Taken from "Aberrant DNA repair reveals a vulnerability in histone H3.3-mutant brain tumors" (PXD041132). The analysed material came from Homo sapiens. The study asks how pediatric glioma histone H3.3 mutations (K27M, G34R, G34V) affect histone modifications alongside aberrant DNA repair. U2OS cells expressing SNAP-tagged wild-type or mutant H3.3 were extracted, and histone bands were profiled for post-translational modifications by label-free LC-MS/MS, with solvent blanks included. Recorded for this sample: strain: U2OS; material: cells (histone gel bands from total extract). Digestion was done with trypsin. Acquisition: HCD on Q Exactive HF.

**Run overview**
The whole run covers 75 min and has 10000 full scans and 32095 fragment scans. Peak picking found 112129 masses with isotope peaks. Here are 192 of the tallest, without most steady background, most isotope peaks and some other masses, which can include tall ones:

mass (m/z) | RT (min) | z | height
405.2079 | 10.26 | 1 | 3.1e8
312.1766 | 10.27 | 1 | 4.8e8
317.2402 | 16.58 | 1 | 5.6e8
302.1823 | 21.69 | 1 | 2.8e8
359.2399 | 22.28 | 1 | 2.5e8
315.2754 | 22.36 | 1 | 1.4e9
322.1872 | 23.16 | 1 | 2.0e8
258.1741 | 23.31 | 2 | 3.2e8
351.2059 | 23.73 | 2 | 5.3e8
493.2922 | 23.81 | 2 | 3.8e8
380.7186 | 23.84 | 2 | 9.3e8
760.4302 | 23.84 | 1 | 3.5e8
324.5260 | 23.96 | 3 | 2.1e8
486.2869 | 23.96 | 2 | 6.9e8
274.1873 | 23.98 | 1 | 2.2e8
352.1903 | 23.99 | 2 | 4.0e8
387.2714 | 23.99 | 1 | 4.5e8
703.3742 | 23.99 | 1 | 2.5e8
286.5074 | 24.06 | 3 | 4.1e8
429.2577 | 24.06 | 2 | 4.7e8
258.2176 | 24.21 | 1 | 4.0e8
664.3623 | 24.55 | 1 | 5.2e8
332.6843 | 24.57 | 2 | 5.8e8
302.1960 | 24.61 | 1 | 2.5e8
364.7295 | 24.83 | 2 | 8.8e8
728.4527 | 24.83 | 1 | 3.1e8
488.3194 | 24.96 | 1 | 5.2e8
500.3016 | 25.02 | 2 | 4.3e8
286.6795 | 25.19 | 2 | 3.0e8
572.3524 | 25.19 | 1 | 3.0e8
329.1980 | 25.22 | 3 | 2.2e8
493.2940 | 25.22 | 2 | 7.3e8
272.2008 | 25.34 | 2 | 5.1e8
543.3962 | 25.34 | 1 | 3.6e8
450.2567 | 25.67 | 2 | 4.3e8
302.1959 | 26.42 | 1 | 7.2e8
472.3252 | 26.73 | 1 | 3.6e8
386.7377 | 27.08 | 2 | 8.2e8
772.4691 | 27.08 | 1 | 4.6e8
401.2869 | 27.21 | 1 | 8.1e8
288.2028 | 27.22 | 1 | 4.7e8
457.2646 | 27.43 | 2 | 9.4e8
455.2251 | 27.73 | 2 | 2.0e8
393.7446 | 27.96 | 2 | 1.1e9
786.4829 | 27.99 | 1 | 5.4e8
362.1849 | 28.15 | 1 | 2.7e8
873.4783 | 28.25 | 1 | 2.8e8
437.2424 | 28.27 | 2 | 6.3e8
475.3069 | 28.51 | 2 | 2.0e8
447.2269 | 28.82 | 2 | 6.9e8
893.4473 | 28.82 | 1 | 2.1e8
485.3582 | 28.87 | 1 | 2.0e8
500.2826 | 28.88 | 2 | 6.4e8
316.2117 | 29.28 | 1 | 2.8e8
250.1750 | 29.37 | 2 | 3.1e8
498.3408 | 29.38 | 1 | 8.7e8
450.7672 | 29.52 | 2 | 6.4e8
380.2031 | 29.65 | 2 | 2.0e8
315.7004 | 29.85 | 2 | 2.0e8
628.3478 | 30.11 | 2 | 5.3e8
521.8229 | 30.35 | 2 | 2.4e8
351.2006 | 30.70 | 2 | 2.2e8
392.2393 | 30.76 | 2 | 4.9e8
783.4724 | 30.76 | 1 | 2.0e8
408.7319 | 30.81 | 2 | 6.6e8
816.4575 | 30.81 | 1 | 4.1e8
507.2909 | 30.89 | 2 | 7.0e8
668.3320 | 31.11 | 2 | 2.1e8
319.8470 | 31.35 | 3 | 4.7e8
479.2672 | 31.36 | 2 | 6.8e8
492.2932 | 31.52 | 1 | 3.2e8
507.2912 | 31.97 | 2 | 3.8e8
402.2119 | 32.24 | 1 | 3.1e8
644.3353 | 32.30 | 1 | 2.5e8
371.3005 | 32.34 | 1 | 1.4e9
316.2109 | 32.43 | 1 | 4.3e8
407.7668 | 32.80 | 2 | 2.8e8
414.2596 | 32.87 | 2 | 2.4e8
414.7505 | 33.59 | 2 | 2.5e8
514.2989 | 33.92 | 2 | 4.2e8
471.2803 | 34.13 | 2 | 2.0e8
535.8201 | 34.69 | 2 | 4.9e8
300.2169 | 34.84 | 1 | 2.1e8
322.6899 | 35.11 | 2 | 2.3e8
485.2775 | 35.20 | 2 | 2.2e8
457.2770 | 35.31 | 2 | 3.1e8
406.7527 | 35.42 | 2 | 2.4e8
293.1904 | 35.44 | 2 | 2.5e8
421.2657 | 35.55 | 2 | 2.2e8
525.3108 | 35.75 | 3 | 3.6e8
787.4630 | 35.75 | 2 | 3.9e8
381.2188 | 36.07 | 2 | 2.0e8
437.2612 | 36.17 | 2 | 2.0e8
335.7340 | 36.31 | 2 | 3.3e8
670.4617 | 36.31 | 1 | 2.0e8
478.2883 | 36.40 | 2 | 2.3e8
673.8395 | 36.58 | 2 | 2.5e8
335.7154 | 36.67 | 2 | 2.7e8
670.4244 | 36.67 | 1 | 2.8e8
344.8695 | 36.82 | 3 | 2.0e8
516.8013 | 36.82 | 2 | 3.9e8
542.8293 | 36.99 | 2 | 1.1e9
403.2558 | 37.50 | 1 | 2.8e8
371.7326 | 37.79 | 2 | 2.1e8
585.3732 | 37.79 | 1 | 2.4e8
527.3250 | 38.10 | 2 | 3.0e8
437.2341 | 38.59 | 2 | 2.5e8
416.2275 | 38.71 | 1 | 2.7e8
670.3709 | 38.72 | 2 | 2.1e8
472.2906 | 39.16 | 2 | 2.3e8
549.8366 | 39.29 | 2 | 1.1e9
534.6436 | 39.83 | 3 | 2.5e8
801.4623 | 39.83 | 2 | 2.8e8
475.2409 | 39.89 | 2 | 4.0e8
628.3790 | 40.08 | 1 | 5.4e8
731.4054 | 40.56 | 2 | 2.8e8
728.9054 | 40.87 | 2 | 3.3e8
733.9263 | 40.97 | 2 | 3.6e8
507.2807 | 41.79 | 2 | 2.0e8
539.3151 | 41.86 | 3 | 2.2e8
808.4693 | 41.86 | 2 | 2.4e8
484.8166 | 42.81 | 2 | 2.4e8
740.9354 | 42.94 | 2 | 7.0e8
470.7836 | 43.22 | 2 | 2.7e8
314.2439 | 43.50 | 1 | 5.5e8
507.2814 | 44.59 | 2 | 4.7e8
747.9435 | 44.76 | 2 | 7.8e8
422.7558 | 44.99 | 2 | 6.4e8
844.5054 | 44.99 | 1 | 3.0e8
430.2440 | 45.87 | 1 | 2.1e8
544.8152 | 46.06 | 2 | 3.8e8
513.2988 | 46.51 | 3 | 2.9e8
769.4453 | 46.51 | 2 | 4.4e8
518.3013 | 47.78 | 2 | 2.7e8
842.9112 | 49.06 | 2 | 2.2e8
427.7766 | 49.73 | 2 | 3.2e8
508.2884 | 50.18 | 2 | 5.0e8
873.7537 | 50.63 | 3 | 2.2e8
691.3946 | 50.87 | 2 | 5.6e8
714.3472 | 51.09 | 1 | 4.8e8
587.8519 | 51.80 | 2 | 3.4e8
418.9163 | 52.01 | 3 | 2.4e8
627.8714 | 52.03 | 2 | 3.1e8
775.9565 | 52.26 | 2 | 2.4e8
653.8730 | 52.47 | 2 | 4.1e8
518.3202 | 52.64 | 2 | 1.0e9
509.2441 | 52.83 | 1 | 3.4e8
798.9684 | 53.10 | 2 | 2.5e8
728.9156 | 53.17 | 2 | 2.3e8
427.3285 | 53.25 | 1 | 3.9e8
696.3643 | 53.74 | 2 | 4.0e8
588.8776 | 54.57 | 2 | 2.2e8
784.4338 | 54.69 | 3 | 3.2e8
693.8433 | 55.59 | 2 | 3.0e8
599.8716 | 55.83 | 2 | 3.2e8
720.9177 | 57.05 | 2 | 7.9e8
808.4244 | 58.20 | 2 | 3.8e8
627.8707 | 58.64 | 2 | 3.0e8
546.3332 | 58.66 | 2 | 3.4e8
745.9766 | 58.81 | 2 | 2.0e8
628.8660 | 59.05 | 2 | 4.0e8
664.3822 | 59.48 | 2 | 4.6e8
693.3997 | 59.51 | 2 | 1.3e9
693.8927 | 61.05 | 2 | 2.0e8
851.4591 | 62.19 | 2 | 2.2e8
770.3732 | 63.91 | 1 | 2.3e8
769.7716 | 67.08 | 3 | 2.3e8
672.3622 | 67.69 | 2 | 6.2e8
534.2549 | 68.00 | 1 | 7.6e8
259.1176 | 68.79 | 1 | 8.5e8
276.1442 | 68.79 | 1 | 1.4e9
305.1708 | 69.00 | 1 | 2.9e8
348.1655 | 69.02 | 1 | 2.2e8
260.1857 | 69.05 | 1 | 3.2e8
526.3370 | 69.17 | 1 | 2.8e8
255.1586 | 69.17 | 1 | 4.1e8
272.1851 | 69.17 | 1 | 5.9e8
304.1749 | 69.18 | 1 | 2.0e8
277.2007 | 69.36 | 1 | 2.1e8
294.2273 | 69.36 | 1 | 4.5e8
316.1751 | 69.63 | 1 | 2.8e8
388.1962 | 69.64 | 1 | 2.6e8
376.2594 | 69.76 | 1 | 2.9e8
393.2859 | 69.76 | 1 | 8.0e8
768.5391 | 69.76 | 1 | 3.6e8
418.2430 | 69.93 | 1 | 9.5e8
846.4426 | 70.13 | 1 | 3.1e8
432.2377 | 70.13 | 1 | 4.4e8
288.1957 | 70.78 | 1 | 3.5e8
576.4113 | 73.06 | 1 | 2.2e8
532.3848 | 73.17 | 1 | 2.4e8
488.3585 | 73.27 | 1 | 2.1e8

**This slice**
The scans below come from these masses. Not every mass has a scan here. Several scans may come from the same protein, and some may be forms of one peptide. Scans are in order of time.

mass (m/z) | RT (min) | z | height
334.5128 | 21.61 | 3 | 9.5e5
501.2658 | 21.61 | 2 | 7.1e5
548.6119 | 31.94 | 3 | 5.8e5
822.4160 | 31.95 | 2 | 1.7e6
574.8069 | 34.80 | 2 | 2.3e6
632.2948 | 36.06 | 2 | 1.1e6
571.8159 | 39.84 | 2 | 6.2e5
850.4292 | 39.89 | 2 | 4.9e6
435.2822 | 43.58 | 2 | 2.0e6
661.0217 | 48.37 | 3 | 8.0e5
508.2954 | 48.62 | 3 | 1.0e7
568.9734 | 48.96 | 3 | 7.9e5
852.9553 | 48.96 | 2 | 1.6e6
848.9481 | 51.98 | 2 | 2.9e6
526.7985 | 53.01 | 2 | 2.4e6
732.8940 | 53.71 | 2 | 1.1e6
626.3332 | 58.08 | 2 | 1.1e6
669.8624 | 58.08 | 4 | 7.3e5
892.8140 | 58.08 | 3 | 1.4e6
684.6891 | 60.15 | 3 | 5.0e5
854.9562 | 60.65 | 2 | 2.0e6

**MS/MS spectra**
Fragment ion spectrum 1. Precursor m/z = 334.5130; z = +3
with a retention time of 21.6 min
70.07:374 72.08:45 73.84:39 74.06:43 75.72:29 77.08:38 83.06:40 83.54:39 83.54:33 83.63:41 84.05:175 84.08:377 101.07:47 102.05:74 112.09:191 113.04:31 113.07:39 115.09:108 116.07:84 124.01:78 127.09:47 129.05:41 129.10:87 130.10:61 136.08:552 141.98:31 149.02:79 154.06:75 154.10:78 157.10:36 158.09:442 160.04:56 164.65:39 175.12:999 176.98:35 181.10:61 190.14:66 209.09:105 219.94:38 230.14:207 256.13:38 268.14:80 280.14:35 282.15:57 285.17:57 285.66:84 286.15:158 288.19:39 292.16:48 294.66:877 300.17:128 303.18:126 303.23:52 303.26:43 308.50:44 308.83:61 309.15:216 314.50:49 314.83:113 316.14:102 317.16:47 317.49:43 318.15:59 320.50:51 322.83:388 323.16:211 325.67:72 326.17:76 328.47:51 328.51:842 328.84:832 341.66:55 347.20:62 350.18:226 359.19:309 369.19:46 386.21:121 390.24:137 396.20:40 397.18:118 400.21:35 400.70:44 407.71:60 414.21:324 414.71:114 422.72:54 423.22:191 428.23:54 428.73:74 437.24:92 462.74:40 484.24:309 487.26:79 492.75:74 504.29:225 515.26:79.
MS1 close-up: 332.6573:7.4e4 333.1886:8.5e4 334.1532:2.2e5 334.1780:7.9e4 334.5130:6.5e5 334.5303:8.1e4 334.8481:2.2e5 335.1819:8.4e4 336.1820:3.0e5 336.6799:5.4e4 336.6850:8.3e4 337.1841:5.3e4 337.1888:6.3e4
Rank 1: QREERQR
Reliability: 0.90
Other contenders: n/a
Identified fragments: 175.12 is y1, 294.66 is y4 2+, 328.51 is parent-H2O 3+, 328.84 is parent-NH3 3+, 158.09 is y1-NH3, 414.21 is b3, 359.19 is y5 2+, 350.18 is b5 2+, 230.14 is y3 2+, 112.09 is immonium R-NH3, 84.05 is immonium E-H2O, 286.15 is y2-NH3, 303.18 is y2, 386.21 is a3, 397.18 is b3-NH3, 285.66 is y4-H2O 2+, 268.14 is b2-NH3, 102.05 is immonium E, 428.73 is y6-NH3 2+, 285.17 is b2, 341.66 is b5-NH3 2+, 428.23 is y6-H2O 2+, 101.07 is a1, 396.20 is b3-H2O

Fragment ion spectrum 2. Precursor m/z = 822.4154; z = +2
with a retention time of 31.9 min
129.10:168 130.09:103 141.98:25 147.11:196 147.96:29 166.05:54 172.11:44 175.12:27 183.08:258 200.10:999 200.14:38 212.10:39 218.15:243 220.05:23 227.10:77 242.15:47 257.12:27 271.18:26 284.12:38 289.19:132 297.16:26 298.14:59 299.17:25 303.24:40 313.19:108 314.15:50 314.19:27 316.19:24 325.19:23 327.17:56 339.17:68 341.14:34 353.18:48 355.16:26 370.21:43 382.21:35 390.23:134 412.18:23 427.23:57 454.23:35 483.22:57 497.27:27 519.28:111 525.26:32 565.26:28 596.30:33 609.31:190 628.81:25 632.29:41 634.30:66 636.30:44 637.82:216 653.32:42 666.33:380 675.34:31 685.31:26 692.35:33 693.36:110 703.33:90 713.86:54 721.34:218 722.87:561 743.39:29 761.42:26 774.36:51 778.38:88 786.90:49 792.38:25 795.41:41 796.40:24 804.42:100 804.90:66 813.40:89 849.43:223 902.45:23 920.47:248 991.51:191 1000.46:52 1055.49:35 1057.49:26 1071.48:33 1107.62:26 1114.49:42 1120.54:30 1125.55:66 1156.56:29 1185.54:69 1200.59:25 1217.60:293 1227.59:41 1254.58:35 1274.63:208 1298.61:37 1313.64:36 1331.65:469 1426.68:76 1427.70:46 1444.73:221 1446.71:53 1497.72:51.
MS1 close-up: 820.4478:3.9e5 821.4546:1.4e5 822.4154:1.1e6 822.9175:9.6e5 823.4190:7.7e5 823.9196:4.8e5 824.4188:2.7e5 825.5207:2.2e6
Rank 1: AQLGGPEAAKSDETAAK
Reliability: 0.99
Other contenders: n/a
Identified fragments: 200.10 is b2, 722.87 is y15 2+, 1331.65 is y14, 666.33 is y14 2+, 1217.60 is y12, 183.08 is b2-NH3, 920.47 is y9, 218.15 is y2, 849.43 is y8, 1444.73 is y15, 721.34 is y7, 637.82 is y13 2+, 1274.63 is y13, 147.11 is y1, 991.51 is y10, 609.31 is y12 2+, 129.10 is y1-H2O, 390.23 is y4, 289.19 is y3, 519.28 is y5, 313.19 is b3, 130.09 is y1-NH3, 703.33 is y7-H2O, 778.38 is b9-NH3, 227.10 is internal PE, 1426.68 is b15, 1125.55 is b12, 634.30 is y6, 298.14 is internal PEA, 427.23 is b5, 1497.72 is b16, 786.90 is y16 2+, 353.18 is b4-NH3, 242.15 is internal QL, 1427.70 is y15-NH3, 636.30 is b7-NH3, 172.11 is a2, 370.21 is b4, 653.32 is b7, 795.41 is b9, 212.10 is internal GGP, 284.12 is internal GPE, 1313.64 is y14-H2O, 341.14 is internal GGPE, 1120.54 is y11, 497.27 is internal PEAAK, 355.16 is internal GPEA, 271.18 is y3-H2O, 1200.59 is y12-NH3, 628.81 is y13-H2O 2+, 299.17 is internal QLG, 902.45 is y9-H2O, 325.19 is internal LGGP

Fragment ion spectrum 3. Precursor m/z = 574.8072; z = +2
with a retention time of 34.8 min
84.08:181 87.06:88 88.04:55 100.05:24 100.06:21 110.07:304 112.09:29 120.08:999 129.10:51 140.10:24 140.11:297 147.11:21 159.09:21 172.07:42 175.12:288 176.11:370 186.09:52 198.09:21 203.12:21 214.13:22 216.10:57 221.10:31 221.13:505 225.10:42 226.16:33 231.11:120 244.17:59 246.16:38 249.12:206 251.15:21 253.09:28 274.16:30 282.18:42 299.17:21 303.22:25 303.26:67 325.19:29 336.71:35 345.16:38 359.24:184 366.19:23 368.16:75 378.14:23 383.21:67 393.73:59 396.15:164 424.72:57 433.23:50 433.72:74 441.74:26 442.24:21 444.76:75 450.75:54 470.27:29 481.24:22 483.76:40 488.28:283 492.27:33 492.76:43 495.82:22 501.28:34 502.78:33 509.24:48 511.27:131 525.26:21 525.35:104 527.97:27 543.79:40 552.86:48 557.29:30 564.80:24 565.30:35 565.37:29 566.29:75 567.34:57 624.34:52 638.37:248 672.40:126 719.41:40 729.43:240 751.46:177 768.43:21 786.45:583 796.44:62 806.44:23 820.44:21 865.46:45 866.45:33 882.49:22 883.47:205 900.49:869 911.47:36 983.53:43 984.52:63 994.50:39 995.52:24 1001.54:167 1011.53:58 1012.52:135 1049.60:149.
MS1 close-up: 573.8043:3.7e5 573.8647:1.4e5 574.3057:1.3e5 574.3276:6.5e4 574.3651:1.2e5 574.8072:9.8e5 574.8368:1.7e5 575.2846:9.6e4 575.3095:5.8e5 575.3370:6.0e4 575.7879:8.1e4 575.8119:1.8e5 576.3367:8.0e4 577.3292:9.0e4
Rank 1: FTNGGK[+56.0262]EK[+56.0262]R
Reliability: 0.90
Other contenders: n/a
Identified fragments: 120.08 is immonium F, 900.49 is y7, 786.45 is y6, 221.13 is a2, 175.12 is y1, 488.28 is y3, 729.43 is y5, 249.12 is b2, 883.47 is y7-NH3, 359.24 is y2, 1001.54 is y8, 672.40 is y4, 231.11 is b2-H2O, 87.06 is immonium N, 566.29 is parent-NH3 2+, 984.52 is y8-NH3, 393.73 is y6 2+, 216.10 is internal TN, 450.75 is y7 2+, 492.76 is y8-NH3 2+, 983.53 is y8-H2O, 172.07 is internal NG, 345.16 is b3-H2O, 336.71 is y4 2+, 501.28 is y8 2+, 492.27 is y8-H2O 2+, 470.27 is y3-H2O, 112.09 is immonium R-NH3, 441.74 is y7-H2O 2+, 882.49 is y7-H2O, 299.17 is internal GGK[+56.0262], 198.09 is internal TN-H2O, 442.24 is y7-NH3 2+

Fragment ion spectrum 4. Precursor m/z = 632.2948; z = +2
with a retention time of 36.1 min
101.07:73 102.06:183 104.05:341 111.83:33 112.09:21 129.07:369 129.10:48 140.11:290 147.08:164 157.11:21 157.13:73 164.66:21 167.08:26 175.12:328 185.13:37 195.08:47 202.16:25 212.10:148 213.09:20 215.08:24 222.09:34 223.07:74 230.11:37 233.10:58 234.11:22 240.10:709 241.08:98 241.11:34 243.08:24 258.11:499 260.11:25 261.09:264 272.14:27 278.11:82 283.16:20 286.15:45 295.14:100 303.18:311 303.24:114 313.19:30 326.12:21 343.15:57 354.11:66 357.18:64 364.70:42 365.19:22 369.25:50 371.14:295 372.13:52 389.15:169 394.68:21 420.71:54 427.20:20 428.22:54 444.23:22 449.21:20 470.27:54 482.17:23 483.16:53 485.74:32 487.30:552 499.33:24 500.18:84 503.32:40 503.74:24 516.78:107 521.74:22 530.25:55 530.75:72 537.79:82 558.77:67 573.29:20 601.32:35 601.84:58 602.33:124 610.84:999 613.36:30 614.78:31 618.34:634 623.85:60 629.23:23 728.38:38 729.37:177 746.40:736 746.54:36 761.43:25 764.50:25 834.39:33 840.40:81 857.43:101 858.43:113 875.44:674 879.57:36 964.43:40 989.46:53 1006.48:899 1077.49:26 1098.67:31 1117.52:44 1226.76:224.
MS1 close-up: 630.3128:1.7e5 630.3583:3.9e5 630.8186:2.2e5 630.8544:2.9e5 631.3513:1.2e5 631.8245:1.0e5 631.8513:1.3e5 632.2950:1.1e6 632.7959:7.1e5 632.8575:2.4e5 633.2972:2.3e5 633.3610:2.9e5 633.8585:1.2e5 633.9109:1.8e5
Rank 1: EQMEQMK[+56.0262]QR
Reliability: 0.90
Other contenders: n/a
Identified fragments: 1006.48 is y7, 746.40 is y5, 240.10 is b2-H2O, 875.44 is y6, 618.34 is y4, 487.30 is y3, 258.11 is b2, 104.05 is immonium M, 175.12 is y1, 303.18 is y2, 371.14 is b3-H2O, 261.09 is internal ME, 102.06 is a1, 729.37 is y5-NH3, 389.15 is b3, 857.43 is y6-H2O, 500.18 is b4-H2O, 101.07 is immonium Q, 558.77 is y8-H2O 2+, 233.10 is internal ME-CO, 470.27 is y3-NH3, 989.46 is y7-NH3, 286.15 is y2-NH3, 1117.52 is y8-NH3, 230.11 is a2, 601.32 is y4-NH3, 313.19 is internal K[+56.0262]Q, 260.11 is internal QM, 243.08 is internal ME-H2O, 503.74 is y7 2+, 629.23 is b5-NH3, 444.23 is internal QMK[+56.0262], 365.19 is y5-NH3 2+, 157.11 is y1-H2O, 112.09 is immonium R-NH3

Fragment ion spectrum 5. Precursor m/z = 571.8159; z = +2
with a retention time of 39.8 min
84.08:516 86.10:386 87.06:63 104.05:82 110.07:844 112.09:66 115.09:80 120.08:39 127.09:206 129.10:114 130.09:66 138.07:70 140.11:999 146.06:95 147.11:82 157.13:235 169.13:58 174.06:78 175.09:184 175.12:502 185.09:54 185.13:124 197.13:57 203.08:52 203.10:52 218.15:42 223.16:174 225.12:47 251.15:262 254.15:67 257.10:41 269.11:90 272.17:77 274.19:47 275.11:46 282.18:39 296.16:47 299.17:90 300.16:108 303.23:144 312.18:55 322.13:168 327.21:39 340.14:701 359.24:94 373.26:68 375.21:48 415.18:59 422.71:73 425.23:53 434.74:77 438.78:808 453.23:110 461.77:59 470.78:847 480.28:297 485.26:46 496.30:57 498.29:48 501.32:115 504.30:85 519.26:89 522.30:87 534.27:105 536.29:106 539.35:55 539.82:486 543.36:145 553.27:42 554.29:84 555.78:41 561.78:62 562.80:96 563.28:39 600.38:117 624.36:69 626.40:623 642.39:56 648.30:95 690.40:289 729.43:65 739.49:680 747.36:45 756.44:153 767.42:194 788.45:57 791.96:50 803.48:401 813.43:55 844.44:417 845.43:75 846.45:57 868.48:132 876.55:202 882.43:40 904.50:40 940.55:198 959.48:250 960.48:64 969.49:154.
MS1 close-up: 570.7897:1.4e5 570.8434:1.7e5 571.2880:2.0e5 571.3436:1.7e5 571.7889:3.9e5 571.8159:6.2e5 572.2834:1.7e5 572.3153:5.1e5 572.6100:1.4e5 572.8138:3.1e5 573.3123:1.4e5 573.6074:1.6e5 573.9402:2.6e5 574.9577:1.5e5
Rank 1: AMHLM[+15.9949]K[+56.0262]K[+56.0262]R
Reliability: 0.90
Other contenders: n/a
Identified fragments: 470.78 is y6 2+, 110.07 is immonium H, 438.78 is y6-CH4SO 2+, 340.14 is b3, 739.49 is y5-CH4SO, 626.40 is y4-CH4SO, 175.12 is y1, 539.82 is parent-CH4SO 2+, 803.48 is y5, 86.10 is immonium L/I, 690.40 is y4, 876.55 is y6-CH4SO, 940.55 is y6, 175.09 is a2, 322.13 is b3-H2O, 453.23 is b4, 536.29 is y7 2+, 359.24 is y2, 504.30 is y7-CH4SO 2+, 104.05 is immonium M, 112.09 is immonium R-NH3, 425.23 is a4, 203.08 is b2

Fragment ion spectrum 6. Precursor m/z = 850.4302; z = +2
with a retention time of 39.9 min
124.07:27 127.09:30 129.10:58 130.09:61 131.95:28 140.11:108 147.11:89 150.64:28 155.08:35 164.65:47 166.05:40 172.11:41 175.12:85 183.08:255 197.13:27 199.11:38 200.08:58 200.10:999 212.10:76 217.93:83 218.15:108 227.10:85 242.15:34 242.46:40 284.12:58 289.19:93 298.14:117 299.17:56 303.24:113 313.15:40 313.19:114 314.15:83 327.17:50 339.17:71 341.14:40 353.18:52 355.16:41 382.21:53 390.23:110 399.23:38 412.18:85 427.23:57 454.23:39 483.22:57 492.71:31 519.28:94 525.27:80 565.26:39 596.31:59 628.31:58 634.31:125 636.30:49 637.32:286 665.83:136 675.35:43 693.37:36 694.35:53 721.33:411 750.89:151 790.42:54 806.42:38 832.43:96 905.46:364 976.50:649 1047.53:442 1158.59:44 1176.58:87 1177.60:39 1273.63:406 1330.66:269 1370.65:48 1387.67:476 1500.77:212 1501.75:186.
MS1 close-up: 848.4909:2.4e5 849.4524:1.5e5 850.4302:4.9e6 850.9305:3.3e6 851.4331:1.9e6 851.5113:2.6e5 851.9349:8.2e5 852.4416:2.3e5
Against scan 2, the neutral mass is about 56.03 Da heavier. The peaks in common include scan 2's b5, y1, y2, y3, y4, y5, y6 and y7. Shifted by that mass: that scan's y8 to 905.46, y9 to 976.50, y10 to 1047.53, y11 to 1176.58, y12 to 1273.63.
Rank 1: AQLGGPEAAK[+56.0262]SDETAAK
Reliability: 0.90
Other contenders: n/a
Identified fragments: 200.10 is b2, 976.50 is y9, 1387.67 is y14, 1047.53 is y10, 721.33 is y7, 1273.63 is y12, 905.46 is y8, 637.32 is y12 2+, 1330.66 is y13, 183.08 is b2-NH3, 1500.77 is y15, 750.89 is y15 2+, 665.83 is y13 2+, 634.31 is y6, 298.14 is internal PEA, 313.19 is b3, 390.23 is y4, 218.15 is y2, 519.28 is y5, 289.19 is y3, 147.11 is y1, 1176.58 is y11, 227.10 is internal PE, 525.27 is b11-NH3 2+, 212.10 is internal GGP, 130.09 is y1-NH3, 284.12 is internal GPE, 628.31 is y12-H2O 2+, 129.10 is y1-H2O, 427.23 is b5, 299.17 is internal QLG, 353.18 is b4-NH3, 636.30 is b7-NH3, 1370.65 is y14-NH3, 172.11 is a2, 355.16 is internal GPEA, 199.11 is internal PE-CO, 155.08 is internal GP, 242.15 is internal QL, 127.09 is internal GP-CO

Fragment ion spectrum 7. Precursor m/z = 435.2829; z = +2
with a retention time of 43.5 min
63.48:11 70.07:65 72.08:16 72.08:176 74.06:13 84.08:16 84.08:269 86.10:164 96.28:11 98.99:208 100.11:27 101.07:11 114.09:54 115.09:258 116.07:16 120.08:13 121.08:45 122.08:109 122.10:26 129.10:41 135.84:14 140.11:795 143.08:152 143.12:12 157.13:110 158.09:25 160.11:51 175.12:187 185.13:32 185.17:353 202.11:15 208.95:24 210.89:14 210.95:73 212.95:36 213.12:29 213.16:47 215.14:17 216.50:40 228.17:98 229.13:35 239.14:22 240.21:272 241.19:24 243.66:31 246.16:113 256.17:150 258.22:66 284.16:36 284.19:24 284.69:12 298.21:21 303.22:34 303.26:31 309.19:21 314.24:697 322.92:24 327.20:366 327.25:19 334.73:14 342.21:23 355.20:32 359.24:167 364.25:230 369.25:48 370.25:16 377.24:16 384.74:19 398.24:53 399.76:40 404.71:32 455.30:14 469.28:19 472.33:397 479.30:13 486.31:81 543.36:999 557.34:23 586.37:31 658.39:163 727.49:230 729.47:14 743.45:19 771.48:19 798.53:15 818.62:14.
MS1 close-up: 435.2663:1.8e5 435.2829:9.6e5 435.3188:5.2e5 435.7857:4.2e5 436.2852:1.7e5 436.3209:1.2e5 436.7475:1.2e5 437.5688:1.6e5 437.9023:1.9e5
Rank 1: AAK[+56.0262]ALLAR
Reliability: 0.90
Other contenders: n/a
Identified fragments: 543.36 is y5, 472.33 is y4, 327.20 is b3, 115.09 is a2, 727.49 is y6, 364.25 is y6 2+, 175.12 is y1, 359.24 is y3, 86.10 is immonium L/I, 143.08 is b2, 256.17 is b5 2+, 246.16 is y2, 157.13 is internal AL-CO, 398.24 is b4, 369.25 is internal K[+56.0262]AL, 399.76 is y7 2+, 229.13 is y2-NH3, 185.13 is internal AL, 158.09 is y1-NH3, 342.21 is y3-NH3, 298.21 is internal ALL, 309.19 is b3-H2O, 370.25 is a4, 798.53 is y7, 455.30 is y4-NH3

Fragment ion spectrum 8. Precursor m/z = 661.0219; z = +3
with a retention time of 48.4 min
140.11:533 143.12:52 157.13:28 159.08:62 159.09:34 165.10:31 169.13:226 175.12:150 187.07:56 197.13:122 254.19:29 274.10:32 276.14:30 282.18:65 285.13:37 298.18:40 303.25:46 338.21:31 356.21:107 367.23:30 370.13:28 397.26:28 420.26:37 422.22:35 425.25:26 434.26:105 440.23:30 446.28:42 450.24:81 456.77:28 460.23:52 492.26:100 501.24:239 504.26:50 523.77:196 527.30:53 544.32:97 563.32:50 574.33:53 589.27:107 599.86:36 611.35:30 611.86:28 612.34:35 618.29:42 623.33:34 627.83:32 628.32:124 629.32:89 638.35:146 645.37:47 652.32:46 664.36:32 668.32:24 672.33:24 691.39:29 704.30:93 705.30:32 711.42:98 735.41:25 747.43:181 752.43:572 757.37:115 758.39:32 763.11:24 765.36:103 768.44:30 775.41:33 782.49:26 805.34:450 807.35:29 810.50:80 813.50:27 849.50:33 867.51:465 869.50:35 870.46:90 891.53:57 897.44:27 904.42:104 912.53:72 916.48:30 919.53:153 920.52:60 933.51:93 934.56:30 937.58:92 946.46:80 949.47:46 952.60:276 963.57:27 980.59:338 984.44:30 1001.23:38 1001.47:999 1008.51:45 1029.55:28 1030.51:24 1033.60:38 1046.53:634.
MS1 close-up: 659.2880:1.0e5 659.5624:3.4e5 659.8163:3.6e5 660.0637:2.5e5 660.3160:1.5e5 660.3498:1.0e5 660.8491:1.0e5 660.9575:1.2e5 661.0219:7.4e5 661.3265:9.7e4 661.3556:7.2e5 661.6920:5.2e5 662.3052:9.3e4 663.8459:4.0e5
Rank 1: QRELK[+56.0262]VGIPVTDENGNR
Reliability: 0.90
Other contenders: n/a
Identified fragments: 1001.47 is y9, 867.51 is b7, 805.34 is y7, 980.59 is b8, 952.60 is a8, 501.24 is y9 2+, 175.12 is y1, 589.27 is y5, 356.21 is b5 2+, 434.26 is b7 2+, 904.42 is y8, 711.42 is b5, 704.30 is y6, 810.50 is b6, 527.30 is b4, 460.23 is y4, 298.18 is internal PVT, 849.50 is b7-H2O, 775.41 is y14-H2O 2+, 367.23 is internal VGIP, 984.44 is y9-NH3, 963.57 is b8-NH3, 782.49 is a6, 425.25 is b7-H2O 2+

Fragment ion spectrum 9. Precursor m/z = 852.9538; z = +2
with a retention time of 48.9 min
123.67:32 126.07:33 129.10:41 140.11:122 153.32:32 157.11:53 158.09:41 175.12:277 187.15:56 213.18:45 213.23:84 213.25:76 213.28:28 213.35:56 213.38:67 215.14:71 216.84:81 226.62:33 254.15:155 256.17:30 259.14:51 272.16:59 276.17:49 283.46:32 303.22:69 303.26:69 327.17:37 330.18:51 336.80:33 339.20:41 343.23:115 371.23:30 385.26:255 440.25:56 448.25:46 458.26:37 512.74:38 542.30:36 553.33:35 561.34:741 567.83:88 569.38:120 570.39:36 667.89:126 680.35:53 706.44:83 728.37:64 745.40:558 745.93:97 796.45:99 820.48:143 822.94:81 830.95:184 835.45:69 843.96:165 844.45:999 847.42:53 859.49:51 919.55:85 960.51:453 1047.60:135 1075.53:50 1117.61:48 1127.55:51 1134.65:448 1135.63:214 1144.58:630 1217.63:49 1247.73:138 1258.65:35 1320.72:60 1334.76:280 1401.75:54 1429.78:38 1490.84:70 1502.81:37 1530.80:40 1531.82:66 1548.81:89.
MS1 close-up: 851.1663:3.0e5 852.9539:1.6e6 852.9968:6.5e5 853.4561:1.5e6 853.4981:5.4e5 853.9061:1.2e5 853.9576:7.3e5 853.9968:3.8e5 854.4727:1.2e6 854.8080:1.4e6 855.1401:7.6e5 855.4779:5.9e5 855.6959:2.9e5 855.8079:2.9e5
Rank 1: RFK[+56.0262]AADLNGDLTATR
Reliability: 0.90
Other contenders: n/a
Identified fragments: 844.45 is parent-NH3 2+, 561.34 is y5, 1144.58 is b10, 745.40 is b6, 960.51 is y9, 175.12 is y1, 843.96 is parent-H2O 2+, 1548.81 is y14, 215.14 is internal LT, 1531.82 is b14 isotope, 728.37 is b6-NH3, 187.15 is internal LT-CO, 1401.75 is y13, 847.42 is y8, 157.11 is y1-H2O, 1127.55 is b10-NH3, 259.14 is y2-NH3, 330.18 is y3-NH3, 1075.53 is y10, 1217.63 is y12, 276.17 is y2, 448.25 is y4, 158.09 is y1-NH3, 1530.80 is b14, 256.17 is internal K[+56.0262]A

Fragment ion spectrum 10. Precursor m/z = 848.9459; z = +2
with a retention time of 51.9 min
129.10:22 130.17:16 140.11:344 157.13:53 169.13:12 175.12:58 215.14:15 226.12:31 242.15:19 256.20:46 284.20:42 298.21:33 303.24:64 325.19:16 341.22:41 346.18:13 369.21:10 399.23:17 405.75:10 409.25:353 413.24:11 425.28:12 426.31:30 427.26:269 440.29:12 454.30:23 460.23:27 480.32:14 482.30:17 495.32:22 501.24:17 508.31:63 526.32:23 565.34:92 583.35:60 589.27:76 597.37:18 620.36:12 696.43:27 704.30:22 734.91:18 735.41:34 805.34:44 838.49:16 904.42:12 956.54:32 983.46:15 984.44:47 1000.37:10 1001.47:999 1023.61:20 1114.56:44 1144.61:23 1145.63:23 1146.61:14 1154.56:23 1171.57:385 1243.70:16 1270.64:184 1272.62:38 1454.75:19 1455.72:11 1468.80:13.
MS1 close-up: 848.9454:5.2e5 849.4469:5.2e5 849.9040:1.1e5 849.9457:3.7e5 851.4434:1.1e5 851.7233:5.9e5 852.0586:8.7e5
Relative to scan 8, this peptide measures about 284.17 Da lighter. The peaks in common include that scan's y1, y4, y5, y6, y7, y8, y9 and y9 2+. Moved by the same mass: that scan's b5 to 427.26 (b3 here), b6 to 526.32 (b4 here), b7 to 583.35 (b5 here), b8 to 696.43 (b6 here).
Rank 1: ELK[+56.0262]VGIPVTDENGNR
Reliability: 0.90
Other contenders: n/a
Identified fragments: 1001.47 is y9, 1171.57 is y11, 409.25 is b3-H2O, 427.26 is b3, 1270.64 is y12, 565.34 is b5-H2O, 589.27 is y5, 508.31 is b4-H2O, 583.35 is b5, 175.12 is y1, 984.44 is y9-NH3, 256.20 is internal K[+56.0262]V-CO, 1114.56 is y10, 805.34 is y7, 284.20 is internal K[+56.0262]V, 341.22 is internal K[+56.0262]VG, 298.21 is internal LK[+56.0262], 696.43 is b6, 460.23 is y4, 526.32 is b4, 454.30 is internal LK[+56.0262]VG, 704.30 is y6, 1454.75 is y13, 501.24 is y9 2+, 215.14 is a2, 983.46 is y9-H2O, 346.18 is y3, 904.42 is y8

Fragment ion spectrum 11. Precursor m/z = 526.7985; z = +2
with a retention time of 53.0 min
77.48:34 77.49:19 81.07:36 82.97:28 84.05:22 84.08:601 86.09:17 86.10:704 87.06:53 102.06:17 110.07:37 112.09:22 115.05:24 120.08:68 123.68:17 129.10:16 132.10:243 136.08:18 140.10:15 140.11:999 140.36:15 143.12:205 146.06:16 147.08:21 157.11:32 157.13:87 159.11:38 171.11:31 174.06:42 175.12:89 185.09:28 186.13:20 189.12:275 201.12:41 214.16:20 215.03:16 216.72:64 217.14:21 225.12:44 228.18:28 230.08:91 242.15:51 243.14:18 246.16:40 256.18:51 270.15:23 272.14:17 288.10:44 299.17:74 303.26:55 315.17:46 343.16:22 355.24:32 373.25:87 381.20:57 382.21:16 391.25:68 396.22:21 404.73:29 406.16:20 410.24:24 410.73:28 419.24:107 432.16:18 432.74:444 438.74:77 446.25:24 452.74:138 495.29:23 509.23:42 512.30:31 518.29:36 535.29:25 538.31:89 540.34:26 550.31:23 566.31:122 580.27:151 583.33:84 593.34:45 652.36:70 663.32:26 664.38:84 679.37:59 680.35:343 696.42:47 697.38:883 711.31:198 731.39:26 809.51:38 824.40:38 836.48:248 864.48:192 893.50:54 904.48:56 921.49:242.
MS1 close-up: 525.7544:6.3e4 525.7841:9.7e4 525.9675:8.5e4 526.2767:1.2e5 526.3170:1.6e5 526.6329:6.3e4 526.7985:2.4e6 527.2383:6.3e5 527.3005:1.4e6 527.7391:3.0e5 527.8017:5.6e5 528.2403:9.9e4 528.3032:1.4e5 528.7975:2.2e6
Rank 1: RVYFNK[+56.0262]GL
Reliability: 0.90
Other contenders: n/a
Identified fragments: 86.10 is immonium L/I, 432.74 is b6 2+, 680.35 is b5, 189.12 is y2, 836.48 is a6, 132.10 is y1, 921.49 is b7, 864.48 is b6, 452.74 is b7-NH3 2+, 566.31 is b4, 419.24 is b3, 538.31 is a4, 373.25 is y3, 652.36 is a5, 120.08 is immonium F, 391.25 is a3, 904.48 is b7-NH3, 893.50 is a7, 87.06 is immonium N, 256.18 is b2, 518.29 is parent-NH3 2+, 355.24 is y3-H2O, 171.11 is y2-H2O, 228.18 is a2, 663.32 is b5-NH3, 112.09 is immonium R-NH3, 136.08 is immonium Y

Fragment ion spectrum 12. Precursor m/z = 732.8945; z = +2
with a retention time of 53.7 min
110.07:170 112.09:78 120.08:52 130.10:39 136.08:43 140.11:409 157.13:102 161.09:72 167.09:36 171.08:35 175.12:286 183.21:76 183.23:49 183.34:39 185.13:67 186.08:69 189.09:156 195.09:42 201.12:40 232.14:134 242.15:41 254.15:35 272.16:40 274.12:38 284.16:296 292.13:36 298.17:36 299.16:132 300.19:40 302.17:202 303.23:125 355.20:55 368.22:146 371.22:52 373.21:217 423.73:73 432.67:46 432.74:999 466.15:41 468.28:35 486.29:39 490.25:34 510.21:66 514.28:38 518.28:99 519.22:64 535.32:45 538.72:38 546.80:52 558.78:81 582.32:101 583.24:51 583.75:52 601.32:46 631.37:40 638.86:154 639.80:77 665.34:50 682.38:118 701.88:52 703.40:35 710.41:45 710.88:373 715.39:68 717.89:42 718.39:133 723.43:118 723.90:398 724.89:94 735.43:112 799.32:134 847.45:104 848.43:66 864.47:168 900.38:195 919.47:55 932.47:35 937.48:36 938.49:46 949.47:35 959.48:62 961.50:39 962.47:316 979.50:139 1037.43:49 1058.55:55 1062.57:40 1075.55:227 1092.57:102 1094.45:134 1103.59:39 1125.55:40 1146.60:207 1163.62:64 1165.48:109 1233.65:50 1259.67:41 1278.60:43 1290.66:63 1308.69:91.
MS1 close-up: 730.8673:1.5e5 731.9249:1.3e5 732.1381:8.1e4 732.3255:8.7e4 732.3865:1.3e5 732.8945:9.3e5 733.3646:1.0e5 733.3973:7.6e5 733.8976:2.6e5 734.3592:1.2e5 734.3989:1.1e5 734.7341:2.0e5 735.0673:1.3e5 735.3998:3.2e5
Rank 1: TSLALDESLFRGR
Reliability: 0.99
Other contenders: n/a
Identified fragments: 432.74 is y7 2+, 723.90 is parent-H2O 2+, 962.47 is y8-NH3, 284.16 is b3-H2O, 175.12 is y1, 1075.55 is y9-NH3, 373.21 is b4, 1146.60 is y10-NH3, 302.17 is b3, 864.47 is y7, 189.09 is b2, 638.86 is y11 2+, 368.22 is y6 2+, 979.50 is y8, 232.14 is y2, 718.39 is y6-NH3, 682.38 is y12 2+, 735.43 is y6, 847.45 is y7-NH3, 157.13 is internal LA-CO, 582.32 is y10 2+, 518.28 is y4-NH3, 112.09 is immonium R-NH3, 423.73 is y7-H2O 2+, 161.09 is a2, 185.13 is internal LA, 1163.62 is y10, 1290.66 is b12, 355.20 is b4-H2O, 546.80 is y9 2+, 371.22 is y3-NH3, 120.08 is immonium F, 1233.65 is b11, 601.32 is b6, 1259.67 is y11-NH3, 201.12 is internal SL, 631.37 is y5-NH3, 272.16 is internal SLA, 486.29 is b5, 171.08 is b2-H2O, 468.28 is b5-H2O, 254.15 is internal SLA-H2O, 490.25 is y8 2+

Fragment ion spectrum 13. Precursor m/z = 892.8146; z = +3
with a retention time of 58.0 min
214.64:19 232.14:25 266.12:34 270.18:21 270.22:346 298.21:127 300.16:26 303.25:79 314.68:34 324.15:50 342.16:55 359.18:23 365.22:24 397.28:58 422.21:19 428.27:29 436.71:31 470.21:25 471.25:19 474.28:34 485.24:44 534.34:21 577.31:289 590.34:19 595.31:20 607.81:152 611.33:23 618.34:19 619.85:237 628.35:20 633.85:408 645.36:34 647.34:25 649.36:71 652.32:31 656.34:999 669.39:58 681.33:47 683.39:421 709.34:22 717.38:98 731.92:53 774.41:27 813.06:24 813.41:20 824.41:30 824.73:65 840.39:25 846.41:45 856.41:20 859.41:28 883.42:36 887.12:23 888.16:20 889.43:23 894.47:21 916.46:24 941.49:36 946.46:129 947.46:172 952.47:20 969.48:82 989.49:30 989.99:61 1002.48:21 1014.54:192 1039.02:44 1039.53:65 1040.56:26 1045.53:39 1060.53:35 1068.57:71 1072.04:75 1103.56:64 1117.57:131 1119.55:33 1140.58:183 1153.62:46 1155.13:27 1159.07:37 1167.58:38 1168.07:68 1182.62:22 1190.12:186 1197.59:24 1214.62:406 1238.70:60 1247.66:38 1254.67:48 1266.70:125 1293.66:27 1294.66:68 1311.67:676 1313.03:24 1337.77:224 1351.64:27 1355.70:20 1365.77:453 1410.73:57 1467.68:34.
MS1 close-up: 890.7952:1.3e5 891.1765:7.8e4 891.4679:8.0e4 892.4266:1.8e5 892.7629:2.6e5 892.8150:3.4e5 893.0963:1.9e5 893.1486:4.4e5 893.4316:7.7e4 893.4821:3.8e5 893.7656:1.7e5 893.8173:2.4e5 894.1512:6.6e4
Rank 1: K[+56.0262]IVHDYRQGIVPPGLTENELWR
Reliability: 0.90
Other contenders: n/a
Identified fragments: 656.34 is y11 2+, 1311.67 is y11, 1365.77 is b11, 683.39 is b11 2+, 633.85 is b10 2+, 1214.62 is y10, 270.22 is a2, 577.31 is b9 2+, 1337.77 is a11, 1014.54 is y17 2+, 1190.12 is y20 2+, 1140.58 is y19 2+, 947.46 is y7, 607.81 is y10 2+, 1117.57 is y9, 298.21 is b2, 1266.70 is b10, 1072.04 is y18 2+, 649.36 is b5, 1294.66 is y11-NH3, 1238.70 is a10, 397.28 is b3, 1410.73 is y12, 731.92 is b12 2+, 1153.62 is b9, 846.41 is y6, 1060.53 is y8, 474.28 is y3, 1293.66 is y11-H2O, 647.34 is y11-H2O 2+, 1197.59 is y10-NH3, 365.22 is internal PPGL, 359.18 is y5 2+, 534.34 is b4, 595.31 is internal PPGLTE

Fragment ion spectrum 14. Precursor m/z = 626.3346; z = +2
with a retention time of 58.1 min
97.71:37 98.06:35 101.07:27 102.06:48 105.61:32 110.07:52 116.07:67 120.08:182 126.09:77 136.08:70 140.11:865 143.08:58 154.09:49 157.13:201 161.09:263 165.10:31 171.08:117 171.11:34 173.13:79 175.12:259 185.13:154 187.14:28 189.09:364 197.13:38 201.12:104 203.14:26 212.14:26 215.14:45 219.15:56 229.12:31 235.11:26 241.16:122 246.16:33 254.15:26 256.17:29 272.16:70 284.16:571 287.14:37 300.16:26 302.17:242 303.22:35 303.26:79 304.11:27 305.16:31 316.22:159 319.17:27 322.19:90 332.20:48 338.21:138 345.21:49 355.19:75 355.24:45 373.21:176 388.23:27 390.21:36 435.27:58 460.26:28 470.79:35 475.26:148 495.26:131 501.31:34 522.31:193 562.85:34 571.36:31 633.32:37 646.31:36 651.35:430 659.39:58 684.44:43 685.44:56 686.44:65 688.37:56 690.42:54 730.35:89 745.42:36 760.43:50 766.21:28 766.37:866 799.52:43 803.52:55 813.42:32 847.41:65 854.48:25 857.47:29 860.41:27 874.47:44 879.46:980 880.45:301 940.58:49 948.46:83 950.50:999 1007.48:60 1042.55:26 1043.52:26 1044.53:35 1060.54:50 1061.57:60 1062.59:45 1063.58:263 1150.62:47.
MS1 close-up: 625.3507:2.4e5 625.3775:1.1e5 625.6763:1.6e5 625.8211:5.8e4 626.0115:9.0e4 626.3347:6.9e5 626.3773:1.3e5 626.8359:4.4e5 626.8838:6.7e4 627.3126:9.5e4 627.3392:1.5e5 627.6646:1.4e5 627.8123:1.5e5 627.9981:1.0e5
Compared with scan 12, this peptide measures about 213.12 Da lighter. Recurring here: scan 12's b2, b3, b4 and y1. Shifted by that mass: scan 12's y7 to 651.35 (y5 here), y8 to 766.37 (y6 here), y10 to 950.50 (y8 here).
Rank 1: TSLALDESLFR
Reliability: 0.99
Other contenders: n/a
Identified fragments: 950.50 is y8, 879.46 is y7, 766.37 is y6, 284.16 is b3-H2O, 651.35 is y5, 189.09 is b2, 161.09 is a2, 1063.58 is y9, 175.12 is y1, 302.17 is b3, 157.13 is internal LA-CO, 120.08 is immonium F, 373.21 is b4, 185.13 is internal LA, 171.08 is b2-H2O, 201.12 is internal SL, 322.19 is y2, 173.13 is internal SL-CO, 435.27 is y3, 345.21 is a4, 102.06 is immonium E, 1150.62 is y10, 229.12 is internal LD, 305.16 is y2-NH3, 300.16 is internal ALD

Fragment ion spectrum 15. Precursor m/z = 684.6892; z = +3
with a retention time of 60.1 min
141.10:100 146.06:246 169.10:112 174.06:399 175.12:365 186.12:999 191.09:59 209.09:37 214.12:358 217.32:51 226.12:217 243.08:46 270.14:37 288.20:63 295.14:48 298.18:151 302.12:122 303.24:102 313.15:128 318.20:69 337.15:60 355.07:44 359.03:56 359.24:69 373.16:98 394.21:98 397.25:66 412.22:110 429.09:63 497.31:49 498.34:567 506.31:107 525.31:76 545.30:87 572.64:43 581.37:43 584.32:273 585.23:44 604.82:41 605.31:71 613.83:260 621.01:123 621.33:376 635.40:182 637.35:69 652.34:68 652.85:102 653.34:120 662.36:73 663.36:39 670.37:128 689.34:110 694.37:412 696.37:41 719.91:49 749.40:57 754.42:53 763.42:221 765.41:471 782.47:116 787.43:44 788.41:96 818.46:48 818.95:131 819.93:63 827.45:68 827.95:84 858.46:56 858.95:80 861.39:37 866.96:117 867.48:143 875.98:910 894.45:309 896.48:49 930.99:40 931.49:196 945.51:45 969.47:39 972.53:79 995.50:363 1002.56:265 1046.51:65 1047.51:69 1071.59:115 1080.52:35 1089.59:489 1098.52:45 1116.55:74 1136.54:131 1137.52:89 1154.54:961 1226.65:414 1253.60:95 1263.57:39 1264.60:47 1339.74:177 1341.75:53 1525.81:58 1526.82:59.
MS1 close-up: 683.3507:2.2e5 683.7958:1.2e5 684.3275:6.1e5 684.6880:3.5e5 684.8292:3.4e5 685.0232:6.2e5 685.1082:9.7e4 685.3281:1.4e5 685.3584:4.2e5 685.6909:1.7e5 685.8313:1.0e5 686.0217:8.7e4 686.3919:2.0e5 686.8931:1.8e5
Rank 1: [+42.0106]-MQPQSVLHSGYFHPLLR
Reliability: 0.99
Other contenders: n/a
Identified fragments: 875.98 is y15 2+, 498.34 is y4, 1089.59 is y9, 1226.65 is y10, 174.06 is b1, 175.12 is y1, 584.32 is y15 3+, 1002.56 is y8, 613.83 is y10 2+, 146.06 is a1, 763.42 is y13 2+, 226.12 is internal QP, 931.49 is y16-NH3 2+, 635.40 is y5, 1339.74 is y11, 818.95 is y14-NH3 2+, 313.15 is internal PQS, 670.37 is y11 2+, 302.12 is b2, 866.96 is y15-H2O 2+, 782.47 is y6, 412.22 is internal PQSV, 545.30 is y9 2+, 827.95 is y14 2+ isotope, 525.31 is internal PQSVL, 662.36 is internal PQSVLH, 605.31 is y10-NH3 2+, 318.20 is y5 2+, 827.45 is y14 2+, 288.20 is y2, 1526.82 is y13 isotope, 1525.81 is y13, 754.42 is y13-H2O 2+, 719.91 is y12 2+, 295.14 is internal PQS-H2O, 604.82 is y10-H2O 2+, 930.99 is y16-H2O 2+

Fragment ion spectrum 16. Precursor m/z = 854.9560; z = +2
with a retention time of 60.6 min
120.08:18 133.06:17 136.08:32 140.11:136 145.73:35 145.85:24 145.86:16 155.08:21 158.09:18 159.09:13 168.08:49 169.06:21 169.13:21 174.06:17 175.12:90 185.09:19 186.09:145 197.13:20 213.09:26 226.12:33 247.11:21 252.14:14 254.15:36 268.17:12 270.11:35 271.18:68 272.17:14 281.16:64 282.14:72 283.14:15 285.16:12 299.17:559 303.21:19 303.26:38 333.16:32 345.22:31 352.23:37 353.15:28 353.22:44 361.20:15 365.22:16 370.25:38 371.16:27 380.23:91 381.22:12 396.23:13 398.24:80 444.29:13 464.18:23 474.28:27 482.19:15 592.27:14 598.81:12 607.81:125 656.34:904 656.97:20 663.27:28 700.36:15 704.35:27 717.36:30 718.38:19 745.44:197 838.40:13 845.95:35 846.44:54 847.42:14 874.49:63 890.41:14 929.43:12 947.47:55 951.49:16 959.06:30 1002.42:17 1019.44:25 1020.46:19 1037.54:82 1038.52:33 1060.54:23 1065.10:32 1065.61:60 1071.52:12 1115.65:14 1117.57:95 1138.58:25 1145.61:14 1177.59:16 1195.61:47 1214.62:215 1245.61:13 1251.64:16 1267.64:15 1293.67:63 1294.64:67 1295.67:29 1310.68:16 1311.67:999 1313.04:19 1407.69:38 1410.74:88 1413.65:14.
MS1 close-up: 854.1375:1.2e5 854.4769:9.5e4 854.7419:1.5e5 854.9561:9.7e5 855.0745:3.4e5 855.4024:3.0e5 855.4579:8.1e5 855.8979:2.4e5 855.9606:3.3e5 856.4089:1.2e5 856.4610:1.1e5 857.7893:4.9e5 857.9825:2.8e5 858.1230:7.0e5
Against scan 13, this peptide measures about 967.52 Da lighter. Shared peaks include that scan's y7, y8, y9, y10, y10 2+, y11, y11 2+ and y12. Shifted by that mass: scan 13's b9 to 186.09 (b2 here), b10 to 299.17 (b3 here), b11 to 398.24 (b4 here).
Rank 1: QGIVPPGLTENELWR
Reliability: 0.99
Other contenders: n/a
Identified fragments: 1311.67 is y11, 656.34 is y11 2+, 299.17 is b3, 1214.62 is y10, 186.09 is b2, 607.81 is y10 2+, 1117.57 is y9, 380.23 is b4-H2O, 175.12 is y1, 1410.74 is y12, 398.24 is b4, 282.14 is b3-NH3, 271.18 is a3, 1294.64 is y11-NH3, 281.16 is b3-H2O, 1293.67 is y11-H2O, 947.47 is y7, 846.44 is parent-NH3 2+, 168.08 is b2-H2O, 370.25 is a4, 845.95 is parent-H2O 2+, 717.36 is y5, 474.28 is y3, 1060.54 is y8, 169.13 is internal VP-CO, 169.06 is b2-NH3, 155.08 is internal PG, 197.13 is internal VP, 158.09 is a2, 365.22 is internal PPGL, 361.20 is y2, 252.14 is internal PPG, 159.09 is immonium W, 598.81 is y10-H2O 2+, 381.22 is b4-NH3, 268.17 is internal PGL

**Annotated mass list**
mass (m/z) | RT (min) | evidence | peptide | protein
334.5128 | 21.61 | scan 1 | QREERQR | RBM17
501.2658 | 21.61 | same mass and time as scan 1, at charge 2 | QREERQR | RBM17
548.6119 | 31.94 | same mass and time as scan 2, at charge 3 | AQLGGPEAAKSDETAAK | HSPB1
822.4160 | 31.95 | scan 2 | AQLGGPEAAKSDETAAK | HSPB1
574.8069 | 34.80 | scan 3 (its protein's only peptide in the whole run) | FTNGGK[+56.0262]EK[+56.0262]R | NDUFA1 (rests on one peptide)
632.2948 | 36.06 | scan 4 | EQMEQMK[+56.0262]QR | FAM50A
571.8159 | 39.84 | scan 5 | AMHLM[+15.9949]K[+56.0262]K[+56.0262]R | FAM50A
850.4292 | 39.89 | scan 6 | AQLGGPEAAK[+56.0262]SDETAAK | HSPB1
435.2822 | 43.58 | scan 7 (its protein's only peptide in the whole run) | AAK[+56.0262]ALLAR | GCLM (rests on one peptide)
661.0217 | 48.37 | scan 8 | QRELK[+56.0262]VGIPVTDENGNR | SFXN1
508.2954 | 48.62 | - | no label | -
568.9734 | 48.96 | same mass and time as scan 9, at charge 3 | RFK[+56.0262]AADLNGDLTATR | RCN1
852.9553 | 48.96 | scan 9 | RFK[+56.0262]AADLNGDLTATR | RCN1
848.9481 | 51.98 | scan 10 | ELK[+56.0262]VGIPVTDENGNR | SFXN1
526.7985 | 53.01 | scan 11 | RVYFNK[+56.0262]GL | SFXN1
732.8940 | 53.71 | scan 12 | TSLALDESLFRGR | PABPN1 (or a close relative)
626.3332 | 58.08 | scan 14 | TSLALDESLFR | PABPN1 (or a close relative)
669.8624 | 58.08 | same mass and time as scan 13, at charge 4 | K[+56.0262]IVHDYRQGIVPPGLTENELWR | SFXN1
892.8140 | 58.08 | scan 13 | K[+56.0262]IVHDYRQGIVPPGLTENELWR | SFXN1
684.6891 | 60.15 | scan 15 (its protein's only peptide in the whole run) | [+42.0106]-MQPQSVLHSGYFHPLLR | ALAD (rests on one peptide)
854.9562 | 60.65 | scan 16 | QGIVPPGLTENELWR | SFXN1

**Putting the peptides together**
- Scans 4 and 5: 2 peptides of Protein FAM50A (FAM50A, Q14320). These scans cover residues 14-21 and 26-34 of its 339 residues.
- Scans 8, 10, 11, 13 and 16: 5 peptides of Sideroflexin-1 (SFXN1, Q9H9B4). These scans cover residues 49-70, 198-214 and 315-322 of its 322 residues.
- Scans 12 and 14: 2 peptides of Polyadenylate-binding protein 2 (PABPN1, Q86U42). These scans cover residues 228-240 of its 306 residues. Each could also come from a close relative.